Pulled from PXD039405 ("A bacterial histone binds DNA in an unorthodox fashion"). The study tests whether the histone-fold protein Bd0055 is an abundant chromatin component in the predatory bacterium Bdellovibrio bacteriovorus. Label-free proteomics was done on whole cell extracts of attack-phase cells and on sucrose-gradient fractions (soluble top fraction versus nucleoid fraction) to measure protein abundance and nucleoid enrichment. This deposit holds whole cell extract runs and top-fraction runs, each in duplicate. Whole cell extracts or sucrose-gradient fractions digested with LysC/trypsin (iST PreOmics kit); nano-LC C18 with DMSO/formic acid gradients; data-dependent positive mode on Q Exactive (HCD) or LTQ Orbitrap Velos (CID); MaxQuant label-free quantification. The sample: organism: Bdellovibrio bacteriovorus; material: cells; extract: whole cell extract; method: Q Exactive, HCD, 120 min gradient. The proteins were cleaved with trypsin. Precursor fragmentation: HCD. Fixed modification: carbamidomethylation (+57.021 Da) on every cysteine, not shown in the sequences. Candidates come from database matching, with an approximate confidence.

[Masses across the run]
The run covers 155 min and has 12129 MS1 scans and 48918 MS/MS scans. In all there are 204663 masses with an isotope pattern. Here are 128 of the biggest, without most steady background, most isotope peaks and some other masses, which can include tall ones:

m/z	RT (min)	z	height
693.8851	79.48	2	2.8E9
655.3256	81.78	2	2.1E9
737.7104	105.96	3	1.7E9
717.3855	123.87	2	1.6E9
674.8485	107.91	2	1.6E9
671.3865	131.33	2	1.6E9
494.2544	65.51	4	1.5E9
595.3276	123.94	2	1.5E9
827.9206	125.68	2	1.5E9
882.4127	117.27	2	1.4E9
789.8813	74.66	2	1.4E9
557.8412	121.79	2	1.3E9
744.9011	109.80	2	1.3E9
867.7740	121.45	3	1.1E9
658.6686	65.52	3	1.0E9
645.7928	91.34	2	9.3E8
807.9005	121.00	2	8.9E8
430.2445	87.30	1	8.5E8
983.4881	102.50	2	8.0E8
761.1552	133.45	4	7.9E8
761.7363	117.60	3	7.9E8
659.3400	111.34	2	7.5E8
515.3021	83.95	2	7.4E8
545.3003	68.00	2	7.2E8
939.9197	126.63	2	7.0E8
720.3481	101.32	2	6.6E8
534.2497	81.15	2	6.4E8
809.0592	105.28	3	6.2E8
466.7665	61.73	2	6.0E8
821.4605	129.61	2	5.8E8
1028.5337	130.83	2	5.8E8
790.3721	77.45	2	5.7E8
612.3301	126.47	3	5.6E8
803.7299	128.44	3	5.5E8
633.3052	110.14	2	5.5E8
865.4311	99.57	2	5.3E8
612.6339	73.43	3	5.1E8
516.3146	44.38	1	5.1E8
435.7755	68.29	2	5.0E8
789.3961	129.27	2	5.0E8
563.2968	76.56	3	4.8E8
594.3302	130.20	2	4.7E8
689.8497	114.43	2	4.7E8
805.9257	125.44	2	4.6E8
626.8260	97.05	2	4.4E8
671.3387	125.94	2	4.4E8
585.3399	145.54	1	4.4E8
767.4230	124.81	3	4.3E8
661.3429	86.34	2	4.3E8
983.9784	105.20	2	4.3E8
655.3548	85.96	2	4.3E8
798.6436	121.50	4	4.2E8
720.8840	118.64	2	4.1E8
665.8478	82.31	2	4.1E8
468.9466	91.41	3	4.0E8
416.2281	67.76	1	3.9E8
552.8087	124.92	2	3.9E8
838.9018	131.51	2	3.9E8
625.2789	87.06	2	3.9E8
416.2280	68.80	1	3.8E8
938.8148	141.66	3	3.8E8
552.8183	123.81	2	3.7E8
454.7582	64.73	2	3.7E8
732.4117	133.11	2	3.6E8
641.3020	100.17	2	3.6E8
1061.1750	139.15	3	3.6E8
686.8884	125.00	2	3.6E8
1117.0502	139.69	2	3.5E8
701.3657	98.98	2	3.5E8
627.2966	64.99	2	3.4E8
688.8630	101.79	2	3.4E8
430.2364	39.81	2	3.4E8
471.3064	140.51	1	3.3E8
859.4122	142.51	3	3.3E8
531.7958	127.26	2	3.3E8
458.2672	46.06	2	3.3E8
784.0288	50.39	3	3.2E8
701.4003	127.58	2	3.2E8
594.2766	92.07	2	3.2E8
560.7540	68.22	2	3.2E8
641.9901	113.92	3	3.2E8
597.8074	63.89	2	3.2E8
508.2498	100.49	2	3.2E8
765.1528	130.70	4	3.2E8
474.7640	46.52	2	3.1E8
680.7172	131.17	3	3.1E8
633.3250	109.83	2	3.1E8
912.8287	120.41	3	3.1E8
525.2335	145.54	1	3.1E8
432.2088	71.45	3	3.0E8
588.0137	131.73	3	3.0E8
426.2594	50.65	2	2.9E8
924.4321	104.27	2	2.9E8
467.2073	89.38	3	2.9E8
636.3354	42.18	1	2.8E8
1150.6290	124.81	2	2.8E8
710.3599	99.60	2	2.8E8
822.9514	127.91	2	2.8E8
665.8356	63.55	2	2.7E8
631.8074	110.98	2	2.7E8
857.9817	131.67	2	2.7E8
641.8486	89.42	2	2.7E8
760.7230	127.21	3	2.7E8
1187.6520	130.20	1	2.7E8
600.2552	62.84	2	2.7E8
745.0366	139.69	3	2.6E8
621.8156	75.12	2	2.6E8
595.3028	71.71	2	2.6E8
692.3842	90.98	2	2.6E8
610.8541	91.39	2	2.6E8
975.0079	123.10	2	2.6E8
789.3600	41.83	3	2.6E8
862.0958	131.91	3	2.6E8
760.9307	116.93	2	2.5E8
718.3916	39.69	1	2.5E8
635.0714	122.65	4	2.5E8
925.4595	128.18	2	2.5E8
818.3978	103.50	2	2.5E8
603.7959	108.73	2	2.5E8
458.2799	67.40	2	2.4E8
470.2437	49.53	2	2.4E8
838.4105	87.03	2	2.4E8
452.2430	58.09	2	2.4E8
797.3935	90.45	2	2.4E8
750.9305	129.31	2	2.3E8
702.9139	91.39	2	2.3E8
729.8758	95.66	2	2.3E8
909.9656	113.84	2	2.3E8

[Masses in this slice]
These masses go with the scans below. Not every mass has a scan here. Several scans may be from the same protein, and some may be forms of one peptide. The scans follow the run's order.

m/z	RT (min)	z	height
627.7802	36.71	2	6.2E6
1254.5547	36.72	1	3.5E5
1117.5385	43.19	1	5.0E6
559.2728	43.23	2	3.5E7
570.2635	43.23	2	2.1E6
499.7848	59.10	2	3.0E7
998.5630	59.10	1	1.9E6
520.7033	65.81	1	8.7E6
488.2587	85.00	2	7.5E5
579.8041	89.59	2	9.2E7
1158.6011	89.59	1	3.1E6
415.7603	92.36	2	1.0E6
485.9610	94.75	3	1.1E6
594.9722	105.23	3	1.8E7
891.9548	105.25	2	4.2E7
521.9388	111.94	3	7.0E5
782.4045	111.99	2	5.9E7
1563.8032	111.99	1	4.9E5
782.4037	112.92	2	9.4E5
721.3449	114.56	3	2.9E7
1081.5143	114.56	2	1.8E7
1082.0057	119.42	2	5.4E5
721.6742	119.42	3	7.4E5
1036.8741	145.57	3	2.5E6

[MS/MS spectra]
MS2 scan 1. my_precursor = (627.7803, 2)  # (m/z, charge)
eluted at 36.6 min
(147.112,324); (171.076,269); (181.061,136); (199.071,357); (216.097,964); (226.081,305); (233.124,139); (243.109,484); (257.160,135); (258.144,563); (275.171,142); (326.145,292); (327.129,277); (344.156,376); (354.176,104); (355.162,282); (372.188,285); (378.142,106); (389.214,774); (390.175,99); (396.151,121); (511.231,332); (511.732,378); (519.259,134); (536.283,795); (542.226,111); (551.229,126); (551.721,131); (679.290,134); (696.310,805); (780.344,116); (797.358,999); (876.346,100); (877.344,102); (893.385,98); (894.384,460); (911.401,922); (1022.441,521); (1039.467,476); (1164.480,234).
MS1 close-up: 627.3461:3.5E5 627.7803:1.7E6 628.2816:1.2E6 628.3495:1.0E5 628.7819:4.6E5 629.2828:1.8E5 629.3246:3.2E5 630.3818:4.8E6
Proposed sequence: TNQNTCFNQK
Probability: 0.99
Alternatives: -
Fragment assignments: 797.36 is y6 | 216.10 is b2 | 911.40 is y7 | 696.31 is y5 | 536.28 is y4 | 389.21 is y3 | 258.14 is y2-NH3 | 1022.44 is y8-NH3 | 243.11 is internal-NQ | 1039.47 is y8 | 894.38 is y7-NH3 | 511.73 is y8-H2O 2+ M+1 | 344.16 is b3 | 199.07 is b2-NH3 | 511.23 is y8-H2O 2+ | 147.11 is y1 | 326.15 is b3-H2O | 372.19 is y3-NH3 | 327.13 is b3-NH3 | 275.17 is y2 | 257.16 is y2-H2O | 679.29 is y5-NH3 | 519.26 is y4-NH3 | 542.23 is b5-NH3 | 390.18 is y6-H2O 2+ | 893.39 is y7-H2O

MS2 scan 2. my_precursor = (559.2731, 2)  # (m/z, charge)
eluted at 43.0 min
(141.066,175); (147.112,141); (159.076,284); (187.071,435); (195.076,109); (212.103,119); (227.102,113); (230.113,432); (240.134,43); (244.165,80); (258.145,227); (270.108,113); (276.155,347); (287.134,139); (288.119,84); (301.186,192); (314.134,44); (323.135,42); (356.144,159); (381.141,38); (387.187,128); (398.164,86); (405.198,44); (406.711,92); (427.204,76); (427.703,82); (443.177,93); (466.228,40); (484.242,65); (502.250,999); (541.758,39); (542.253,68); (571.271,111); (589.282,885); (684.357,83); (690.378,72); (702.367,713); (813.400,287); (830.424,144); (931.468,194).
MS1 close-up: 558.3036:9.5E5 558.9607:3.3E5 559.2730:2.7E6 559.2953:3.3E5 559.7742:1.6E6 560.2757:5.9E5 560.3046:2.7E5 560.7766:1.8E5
Proposed sequence: GETQLSPEEK
Probability: 0.99
Alternatives: -
Fragment assignments: 502.25 is y4 | 589.28 is y5 | 702.37 is y6 | 187.07 is b2 | 230.11 is internal-TQ | 276.16 is y2 | 813.40 is y7-NH3 | 159.08 is a2 | 258.15 is y2-H2O | 931.47 is y8 | 356.14 is internal-PEE | 830.42 is y7 | 147.11 is y1 | 387.19 is y3-H2O | 212.10 is internal-TQ-H2O | 270.11 is b3-H2O | 227.10 is internal-PE | 571.27 is y5-H2O | 443.18 is internal-SPEE | 406.71 is y7-H2O 2+ | 398.16 is b4-H2O | 288.12 is b3 | 684.36 is y6-H2O | 484.24 is y4-H2O | 314.13 is internal-SPE | 405.20 is y3

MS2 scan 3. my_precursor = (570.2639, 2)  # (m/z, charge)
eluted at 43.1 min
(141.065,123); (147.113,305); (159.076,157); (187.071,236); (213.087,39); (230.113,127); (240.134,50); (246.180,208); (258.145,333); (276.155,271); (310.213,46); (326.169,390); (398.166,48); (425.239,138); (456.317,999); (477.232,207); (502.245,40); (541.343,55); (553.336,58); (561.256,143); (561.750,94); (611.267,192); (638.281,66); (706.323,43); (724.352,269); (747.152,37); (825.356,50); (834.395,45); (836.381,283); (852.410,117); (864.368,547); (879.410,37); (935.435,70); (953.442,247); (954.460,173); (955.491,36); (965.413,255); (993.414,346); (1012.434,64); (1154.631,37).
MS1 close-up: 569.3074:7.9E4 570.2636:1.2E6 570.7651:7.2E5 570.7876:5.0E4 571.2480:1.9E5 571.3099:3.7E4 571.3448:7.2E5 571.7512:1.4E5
Proposed sequence: no peptide assigned

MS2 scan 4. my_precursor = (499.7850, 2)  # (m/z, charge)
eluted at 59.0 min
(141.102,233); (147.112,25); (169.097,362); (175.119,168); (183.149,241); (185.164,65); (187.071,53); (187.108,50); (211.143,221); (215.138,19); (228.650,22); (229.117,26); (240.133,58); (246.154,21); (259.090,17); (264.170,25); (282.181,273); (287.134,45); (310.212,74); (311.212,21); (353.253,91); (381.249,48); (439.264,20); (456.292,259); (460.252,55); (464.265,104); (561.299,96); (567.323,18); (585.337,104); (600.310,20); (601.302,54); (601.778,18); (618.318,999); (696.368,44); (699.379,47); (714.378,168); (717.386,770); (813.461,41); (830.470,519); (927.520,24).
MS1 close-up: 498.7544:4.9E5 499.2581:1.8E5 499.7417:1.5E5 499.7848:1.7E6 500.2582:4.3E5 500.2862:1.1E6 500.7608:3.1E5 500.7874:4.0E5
Proposed sequence: APLVGTGVER
Probability: 0.99
Alternatives: -
Fragment assignments: 618.32 is y6 | 717.39 is y7 | 830.47 is y8 | 169.10 is b2 | 282.18 is b3 | 183.15 is internal-PL-CO | 141.10 is a2 | 211.14 is internal-PL | 175.12 is y1 | 464.27 is y9 2+ | 561.30 is y5 | 353.25 is a4 | 310.21 is internal-PLV | 460.25 is y4 | 381.25 is b4 | 699.38 is y7-H2O | 287.13 is y2-NH3 | 229.12 is internal-VE | 264.17 is b3-H2O | 927.52 is y9 | 600.31 is y6-H2O

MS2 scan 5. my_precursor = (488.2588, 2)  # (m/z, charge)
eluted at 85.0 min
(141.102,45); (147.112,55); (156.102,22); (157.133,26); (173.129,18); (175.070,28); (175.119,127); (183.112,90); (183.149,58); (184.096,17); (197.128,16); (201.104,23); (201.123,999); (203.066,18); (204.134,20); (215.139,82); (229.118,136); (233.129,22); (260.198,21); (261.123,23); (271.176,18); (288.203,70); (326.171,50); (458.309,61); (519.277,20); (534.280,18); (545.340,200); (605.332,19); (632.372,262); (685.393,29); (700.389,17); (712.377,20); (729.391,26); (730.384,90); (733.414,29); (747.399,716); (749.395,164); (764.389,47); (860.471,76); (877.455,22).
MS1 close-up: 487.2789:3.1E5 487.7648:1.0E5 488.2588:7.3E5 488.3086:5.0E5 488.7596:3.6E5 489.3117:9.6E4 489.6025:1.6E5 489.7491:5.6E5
Proposed sequence: DLDSSGIIR
Probability: 0.99
Alternatives: -
Fragment assignments: 201.12 is a2 | 747.40 is y7 | 632.37 is y6 | 545.34 is y5 | 229.12 is b2 | 175.12 is y1 | 288.20 is y2 | 458.31 is y4 | 175.07 is internal-SS | 729.39 is y7-H2O | 203.07 is internal-DS | 271.18 is y2-NH3

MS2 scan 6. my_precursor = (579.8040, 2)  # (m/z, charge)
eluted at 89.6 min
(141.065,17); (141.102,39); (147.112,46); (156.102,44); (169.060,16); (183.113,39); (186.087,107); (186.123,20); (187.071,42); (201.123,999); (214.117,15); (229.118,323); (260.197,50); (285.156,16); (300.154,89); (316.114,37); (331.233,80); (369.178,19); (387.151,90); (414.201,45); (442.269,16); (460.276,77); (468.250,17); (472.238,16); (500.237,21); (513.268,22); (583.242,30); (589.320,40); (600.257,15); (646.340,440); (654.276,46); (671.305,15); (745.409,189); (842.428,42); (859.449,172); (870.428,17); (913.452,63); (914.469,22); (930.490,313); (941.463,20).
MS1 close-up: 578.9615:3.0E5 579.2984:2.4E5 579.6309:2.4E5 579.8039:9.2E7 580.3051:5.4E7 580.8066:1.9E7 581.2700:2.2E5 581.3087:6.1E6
Proposed sequence: DIANVGEEALK
Probability: 0.99
Alternatives: -
Fragment assignments: 201.12 is a2 | 646.34 is y6 | 229.12 is b2 | 930.49 is y9 | 745.41 is y7 | 859.45 is y8 | 186.09 is internal-AN | 387.15 is internal-GEEA | 300.15 is b3 | 331.23 is y3 | 460.28 is y4 | 913.45 is y9-NH3 | 260.20 is y2 | 147.11 is y1 | 414.20 is b4 | 842.43 is y8-NH3 | 187.07 is internal-GE | 589.32 is y5 | 316.11 is internal-GEE | 513.27 is b5 | 186.12 is internal-NV-CO | 169.06 is internal-GE-H2O | 442.27 is y4-H2O | 285.16 is internal-ANV | 214.12 is internal-NV

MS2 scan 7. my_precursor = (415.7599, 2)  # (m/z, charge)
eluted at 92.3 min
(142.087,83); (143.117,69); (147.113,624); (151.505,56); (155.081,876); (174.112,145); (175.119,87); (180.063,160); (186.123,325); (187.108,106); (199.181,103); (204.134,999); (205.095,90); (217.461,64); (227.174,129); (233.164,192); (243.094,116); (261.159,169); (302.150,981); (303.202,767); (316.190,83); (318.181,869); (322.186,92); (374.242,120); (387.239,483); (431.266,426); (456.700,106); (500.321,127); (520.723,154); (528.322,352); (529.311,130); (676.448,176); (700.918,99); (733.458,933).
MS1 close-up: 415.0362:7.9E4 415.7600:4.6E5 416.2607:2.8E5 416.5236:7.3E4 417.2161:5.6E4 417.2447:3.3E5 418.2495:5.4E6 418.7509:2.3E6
Proposed sequence: PGFILVGK
Probability: 0.99
Alternatives: -
Fragment assignments: 204.13 is y2 | 302.15 is b3 | 733.46 is y7 | 155.08 is b2 | 318.18 is internal-GFI | 303.20 is y3 | 147.11 is y1 | 431.27 is internal-GFIL | 528.32 is b5 | 186.12 is y2-H2O | 233.16 is internal-FI-CO | 261.16 is internal-FI | 227.17 is internal-IL | 500.32 is a5 | 374.24 is internal-FIL | 187.11 is y2-NH3 | 199.18 is internal-IL-CO | 205.10 is internal-GF

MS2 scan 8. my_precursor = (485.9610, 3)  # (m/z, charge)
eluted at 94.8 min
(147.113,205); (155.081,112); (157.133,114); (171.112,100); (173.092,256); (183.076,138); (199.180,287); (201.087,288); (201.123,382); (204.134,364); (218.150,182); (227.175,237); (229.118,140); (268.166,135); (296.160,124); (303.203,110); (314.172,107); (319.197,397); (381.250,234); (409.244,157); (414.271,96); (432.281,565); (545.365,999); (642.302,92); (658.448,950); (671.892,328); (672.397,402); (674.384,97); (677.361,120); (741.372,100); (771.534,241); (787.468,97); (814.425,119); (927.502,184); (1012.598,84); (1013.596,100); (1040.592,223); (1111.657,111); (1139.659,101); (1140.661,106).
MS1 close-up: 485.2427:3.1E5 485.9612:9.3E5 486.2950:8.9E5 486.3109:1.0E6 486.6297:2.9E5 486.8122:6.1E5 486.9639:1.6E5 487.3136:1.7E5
Against scan 7, this peptide measures about 625.36 Da heavier. The peaks in common include scan 7's y1, y2 and y3. Shifted by that mass: that scan's b3 to 927.50 (b9 here).
Proposed sequence: IGAEVRPGFILVGK
Probability: 0.99
Alternatives: -
Fragment assignments: 672.40 is y13 2+ M+1 | 204.13 is y2 | 671.89 is y13 2+ | 1040.59 is b10 | 147.11 is y1 | 927.50 is b9 | 303.20 is y3 | 1013.60 is a10 M+1 | 171.11 is b2 | 1012.60 is a10
Likely also present: EAIIILTAK, charge 2, m/z 486.31; its peaks: 201.09 is b2 | 218.15 is y2 | 314.17 is b3 | 319.20 is y3 | 432.28 is y4 | 545.37 is y5 | 658.45 is y6 | 771.53 is y7

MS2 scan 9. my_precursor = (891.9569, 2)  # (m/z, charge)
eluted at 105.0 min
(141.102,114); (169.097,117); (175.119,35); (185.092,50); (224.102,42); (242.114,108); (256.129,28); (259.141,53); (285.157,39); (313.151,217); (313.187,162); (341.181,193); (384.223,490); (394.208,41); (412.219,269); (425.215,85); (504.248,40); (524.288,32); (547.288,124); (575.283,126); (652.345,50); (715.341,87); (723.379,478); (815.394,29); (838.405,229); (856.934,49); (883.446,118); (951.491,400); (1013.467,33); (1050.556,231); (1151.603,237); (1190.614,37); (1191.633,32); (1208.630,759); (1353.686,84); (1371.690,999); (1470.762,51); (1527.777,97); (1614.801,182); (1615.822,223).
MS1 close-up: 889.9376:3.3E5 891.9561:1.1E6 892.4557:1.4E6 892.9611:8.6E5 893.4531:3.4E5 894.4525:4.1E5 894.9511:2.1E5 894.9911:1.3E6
Proposed sequence: APSGVYGTVIDAQVYSR
Probability: 0.99
Alternatives: -
Fragment assignments: 1371.69 is y12 | 1208.63 is y11 | 384.22 is a5 | 723.38 is y6 | 951.49 is y8 | 412.22 is b5 | 1151.60 is y10 | 1050.56 is y9 | 838.41 is y7 | 313.15 is b4 | 341.18 is internal-PSGV | 1614.80 is y15 | 575.28 is b6 | 547.29 is a6 | 883.45 is p-NH3 2+ | 169.10 is b2 | 141.10 is a2 | 242.11 is internal-PSG | 1527.78 is y14 | 715.34 is b8-H2O | 425.22 is y3 | 1353.69 is y12-H2O | 1470.76 is y13 | 652.35 is y5 | 185.09 is internal-PS | 224.10 is internal-PSG-H2O | 394.21 is b5-H2O | 504.25 is internal-PSGVY | 285.16 is a4 | 1190.61 is y11-H2O | 175.12 is y1 | 524.29 is y4 | 256.13 is b3

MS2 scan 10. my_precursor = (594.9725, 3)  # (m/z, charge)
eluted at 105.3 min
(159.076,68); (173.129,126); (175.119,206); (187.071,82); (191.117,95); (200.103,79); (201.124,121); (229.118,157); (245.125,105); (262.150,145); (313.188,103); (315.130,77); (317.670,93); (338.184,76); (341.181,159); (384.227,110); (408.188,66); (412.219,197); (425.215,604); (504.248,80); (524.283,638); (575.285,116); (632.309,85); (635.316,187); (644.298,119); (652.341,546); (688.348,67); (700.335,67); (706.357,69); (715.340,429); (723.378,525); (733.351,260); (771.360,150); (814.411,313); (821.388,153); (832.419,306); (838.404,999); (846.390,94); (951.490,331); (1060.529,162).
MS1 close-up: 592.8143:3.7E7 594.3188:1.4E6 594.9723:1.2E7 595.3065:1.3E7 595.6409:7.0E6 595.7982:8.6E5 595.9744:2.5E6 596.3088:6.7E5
The same neutral mass as scan 9, at another charge and at about the same time. Recurring here: scan 9's b6, y1, y3, y4, y5, y6, y7 and y8.
Proposed sequence: APSGVYGTVIDAQVYSR
Probability: 0.99
Alternatives: -
Fragment assignments: 838.40 is y7 | 524.28 is y4 | 425.22 is y3 | 652.34 is y5 | 723.38 is y6 | 715.34 is b8-H2O | 951.49 is y8 | 814.41 is b9-H2O | 832.42 is b9 | 733.35 is b8 | 175.12 is y1 | 412.22 is b5 | 635.32 is y5-NH3 | 1060.53 is b11 | 341.18 is internal-PSGV | 229.12 is internal-ID | 262.15 is y2 | 173.13 is internal-TV-CO | 201.12 is internal-TV | 575.29 is b6 | 384.23 is a5 | 245.13 is y2-NH3 | 317.67 is y5-H2O 2+ | 632.31 is b7 | 187.07 is internal-DA | 504.25 is internal-PSGVY | 200.10 is internal-AQ | 315.13 is internal-DAQ | 706.36 is y6-NH3 | 159.08 is internal-GT | 408.19 is y3-NH3

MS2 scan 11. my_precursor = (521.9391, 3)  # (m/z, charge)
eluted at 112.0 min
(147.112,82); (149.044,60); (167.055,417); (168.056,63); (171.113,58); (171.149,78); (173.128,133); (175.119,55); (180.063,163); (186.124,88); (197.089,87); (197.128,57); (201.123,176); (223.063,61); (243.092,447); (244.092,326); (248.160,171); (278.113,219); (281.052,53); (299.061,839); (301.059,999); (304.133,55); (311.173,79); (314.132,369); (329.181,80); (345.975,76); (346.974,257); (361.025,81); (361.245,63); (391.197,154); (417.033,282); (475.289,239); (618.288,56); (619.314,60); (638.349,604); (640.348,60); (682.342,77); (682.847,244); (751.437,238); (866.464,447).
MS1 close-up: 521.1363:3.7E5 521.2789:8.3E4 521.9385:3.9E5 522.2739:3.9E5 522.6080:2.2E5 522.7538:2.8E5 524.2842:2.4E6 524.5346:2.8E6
Proposed sequence: GGELGANVDIYNLTK
Probability: 0.99
Alternatives: -
Fragment assignments: 638.35 is y5 | 866.46 is y7 | 244.09 is b3 | 475.29 is y4 | 751.44 is y6 | 248.16 is y2 | 391.20 is internal-IYN | 147.11 is y1 | 329.18 is internal-NLT | 311.17 is internal-NLT-H2O | 361.25 is y3

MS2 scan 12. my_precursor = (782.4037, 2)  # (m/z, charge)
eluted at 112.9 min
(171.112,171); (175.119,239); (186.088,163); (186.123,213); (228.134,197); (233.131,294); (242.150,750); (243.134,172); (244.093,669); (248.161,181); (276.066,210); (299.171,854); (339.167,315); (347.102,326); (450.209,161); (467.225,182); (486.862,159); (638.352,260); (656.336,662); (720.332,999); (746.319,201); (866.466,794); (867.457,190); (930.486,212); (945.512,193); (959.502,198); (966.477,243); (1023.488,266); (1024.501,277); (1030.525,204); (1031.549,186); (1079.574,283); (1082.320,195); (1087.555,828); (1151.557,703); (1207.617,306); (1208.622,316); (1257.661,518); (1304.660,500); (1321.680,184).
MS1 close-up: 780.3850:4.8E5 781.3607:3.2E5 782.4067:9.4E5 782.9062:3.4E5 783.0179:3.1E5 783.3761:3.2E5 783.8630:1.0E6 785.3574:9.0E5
Same neutral mass as scan 11, at another charge. Recurring here: that scan's b3, y2, y5 and y7.
Proposed sequence: GGELGANVDIYNLTK
Probability: 0.90
Alternatives: -
Fragment assignments: 866.47 is y7 | 242.15 is internal-LGA | 244.09 is b3 | 339.17 is b4-H2O | 1079.57 is y9 | 638.35 is y5 | 467.23 is b6-H2O | 248.16 is y2

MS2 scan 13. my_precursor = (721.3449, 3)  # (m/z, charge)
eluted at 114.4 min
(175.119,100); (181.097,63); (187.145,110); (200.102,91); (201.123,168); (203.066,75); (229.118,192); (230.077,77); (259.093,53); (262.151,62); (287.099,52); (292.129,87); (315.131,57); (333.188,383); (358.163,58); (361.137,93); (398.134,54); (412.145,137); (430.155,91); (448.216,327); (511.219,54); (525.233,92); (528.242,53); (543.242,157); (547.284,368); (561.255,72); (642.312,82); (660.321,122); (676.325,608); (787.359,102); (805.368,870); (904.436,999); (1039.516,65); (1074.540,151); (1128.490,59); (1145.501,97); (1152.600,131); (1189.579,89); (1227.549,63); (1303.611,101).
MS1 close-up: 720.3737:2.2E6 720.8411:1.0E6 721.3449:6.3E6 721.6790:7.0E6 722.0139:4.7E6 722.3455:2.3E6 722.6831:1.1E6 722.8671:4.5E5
Proposed sequence: DSGTSIVAQNDGIVEEVDASR
Probability: 0.99
Alternatives: -
Fragment assignments: 904.44 is y8 | 805.37 is y7 | 676.33 is y6 | 333.19 is y3 | 547.28 is y5 | 448.22 is y4 | 229.12 is internal-VE | 201.12 is internal-SI | 543.24 is b6-H2O | 1074.54 is y10 | 660.32 is b7 | 787.36 is y7-H2O | 1303.61 is y12 | 175.12 is y1 | 1145.50 is b12 | 361.14 is b4 | 430.16 is b5-H2O | 200.10 is internal-AQ | 1189.58 is y11 | 642.31 is b7-H2O | 230.08 is internal-ND | 203.07 is b2 | 561.26 is b6 | 262.15 is y2 | 1128.49 is b12-NH3 | 358.16 is internal-VEE | 259.09 is internal-EE | 287.10 is internal-NDG

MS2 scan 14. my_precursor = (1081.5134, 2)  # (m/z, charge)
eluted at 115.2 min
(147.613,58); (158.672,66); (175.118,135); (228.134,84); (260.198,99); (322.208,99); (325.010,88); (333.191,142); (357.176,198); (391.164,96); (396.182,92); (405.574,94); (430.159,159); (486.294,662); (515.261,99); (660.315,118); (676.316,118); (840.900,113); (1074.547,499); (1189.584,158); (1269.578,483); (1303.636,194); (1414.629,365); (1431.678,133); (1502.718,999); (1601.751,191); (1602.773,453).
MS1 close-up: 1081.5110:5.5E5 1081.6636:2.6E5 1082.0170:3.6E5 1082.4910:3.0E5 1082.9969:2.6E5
The same neutral mass as scan 13, at another charge. Recurring here: scan 13's b7, y1, y3, y6, y10, y11 and y12.
Proposed sequence: DSGTSIVAQNDGIVEEVDASR
Probability: 0.90
Alternatives: -
Fragment assignments: 1502.72 is y14 | 1074.55 is y10 | 1414.63 is y13-NH3 | 1303.64 is y12 | 1601.75 is y15 | 430.16 is b5-H2O | 1189.58 is y11 | 333.19 is y3 | 175.12 is y1 | 1431.68 is y13 | 676.32 is y6 | 660.32 is b7

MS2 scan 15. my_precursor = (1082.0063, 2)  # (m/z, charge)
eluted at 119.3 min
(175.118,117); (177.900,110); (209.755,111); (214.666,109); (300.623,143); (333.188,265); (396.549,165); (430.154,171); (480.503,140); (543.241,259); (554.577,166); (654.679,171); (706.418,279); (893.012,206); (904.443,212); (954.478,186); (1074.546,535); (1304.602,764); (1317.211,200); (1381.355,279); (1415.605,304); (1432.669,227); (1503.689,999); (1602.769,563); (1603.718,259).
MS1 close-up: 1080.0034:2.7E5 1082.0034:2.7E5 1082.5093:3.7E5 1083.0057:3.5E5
Compared with scan 13, the neutral mass is about 0.99 Da heavier. The peaks in common include scan 13's y1, y3, y8 and y10. Shifted by that mass: scan 13's y12 to 1304.60.
Proposed sequence: DSGTSIVAQN(deam)DGIVEEVDASR
Probability: 0.85
Alternatives: anything else (prob. 0.15)
Fragment assignments: 1503.69 is y14 | 1304.60 is y12 | 1602.77 is y15 | 1074.55 is y10 | 1415.61 is y13-NH3 | 333.19 is y3 | 543.24 is b6-H2O | 1432.67 is y13 | 904.44 is y8 | 430.15 is b5-H2O | 175.12 is y1

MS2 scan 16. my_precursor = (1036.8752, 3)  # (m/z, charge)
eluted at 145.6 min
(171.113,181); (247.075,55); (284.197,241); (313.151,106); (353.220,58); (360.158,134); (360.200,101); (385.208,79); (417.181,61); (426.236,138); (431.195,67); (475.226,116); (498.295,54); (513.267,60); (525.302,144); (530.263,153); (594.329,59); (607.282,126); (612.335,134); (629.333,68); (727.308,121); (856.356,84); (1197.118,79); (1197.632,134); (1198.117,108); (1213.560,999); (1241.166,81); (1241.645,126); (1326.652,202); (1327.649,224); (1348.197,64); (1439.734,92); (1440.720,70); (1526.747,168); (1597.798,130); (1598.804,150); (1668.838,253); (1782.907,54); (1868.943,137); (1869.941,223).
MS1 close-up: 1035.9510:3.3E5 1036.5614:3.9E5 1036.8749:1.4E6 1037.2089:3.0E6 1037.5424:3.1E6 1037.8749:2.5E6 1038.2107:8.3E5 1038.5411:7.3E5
Proposed sequence: VALMDVSPSQLVSIAASLIPFLEHDDANR
Probability: 0.99
Alternatives: -
Fragment assignments: 1213.56 is y10 | 1668.84 is y15 | 284.20 is b3 | 1327.65 is y11 M+1 | 1869.94 is y17 M+1 | 1326.65 is y11 | 171.11 is b2 | 1526.75 is y13 | 530.26 is b5 | 1598.80 is y14 M+1 | 525.30 is internal-PSQLV | 426.24 is internal-PSQL | 1868.94 is y17 | 612.34 is internal-PSQLVS | 360.16 is internal-LMD | 1597.80 is y14 | 607.28 is y10 2+ | 727.31 is y6 | 475.23 is y4 | 313.15 is internal-PSQ | 360.20 is y3 | 1439.73 is y12 | 856.36 is y7 | 1197.12 is y22 2+ | 629.33 is b6 | 431.20 is internal-ALMD | 247.08 is internal-MD

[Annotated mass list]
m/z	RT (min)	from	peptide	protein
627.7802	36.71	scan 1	TNQNTCFNQK	rpoB
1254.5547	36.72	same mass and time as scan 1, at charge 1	TNQNTCFNQK	rpoB
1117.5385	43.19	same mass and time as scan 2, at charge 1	GETQLSPEEK	rpoB
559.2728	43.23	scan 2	GETQLSPEEK	rpoB
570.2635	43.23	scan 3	no label	-
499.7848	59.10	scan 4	APLVGTGVER	rpoB
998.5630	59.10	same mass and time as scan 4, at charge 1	APLVGTGVER	rpoB
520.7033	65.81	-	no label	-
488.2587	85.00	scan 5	DLDSSGIIR	rpoB
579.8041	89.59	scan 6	DIANVGEEALK	rpoB
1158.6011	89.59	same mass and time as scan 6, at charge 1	DIANVGEEALK	rpoB
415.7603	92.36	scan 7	PGFILVGK	rpoB
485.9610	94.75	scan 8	IGAEVRPGFILVGK	rpoB
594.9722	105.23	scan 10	APSGVYGTVIDAQVYSR	rpoB
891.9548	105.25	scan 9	APSGVYGTVIDAQVYSR	rpoB
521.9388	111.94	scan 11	GGELGANVDIYNLTK	rpoB
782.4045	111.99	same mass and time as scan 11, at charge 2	GGELGANVDIYNLTK	rpoB
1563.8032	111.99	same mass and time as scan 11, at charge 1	GGELGANVDIYNLTK	rpoB
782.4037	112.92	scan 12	GGELGANVDIYNLTK	rpoB
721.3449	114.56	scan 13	DSGTSIVAQNDGIVEEVDASR	rpoB
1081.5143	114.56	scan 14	DSGTSIVAQNDGIVEEVDASR	rpoB
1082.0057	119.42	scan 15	DSGTSIVAQN(deam)DGIVEEVDASR	rpoB
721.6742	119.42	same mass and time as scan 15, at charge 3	DSGTSIVAQN(deam)DGIVEEVDASR	rpoB
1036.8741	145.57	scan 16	VALMDVSPSQLVSIAASLIPFLEHDDANR	rpoB

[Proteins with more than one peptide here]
- Scans 1, 2, 4, 5, 6, 7, 8, 9, 10, 11, 12, 13, 14, 15 and 16: 11 peptides of DNA-directed RNA polymerase subunit beta (rpoB, Q6MJ09). These scans cover residues 673-701, 720-729, 734-754, 763-777, 781-790, 875-908, 913-922 and 942-958 of its 1412 residues.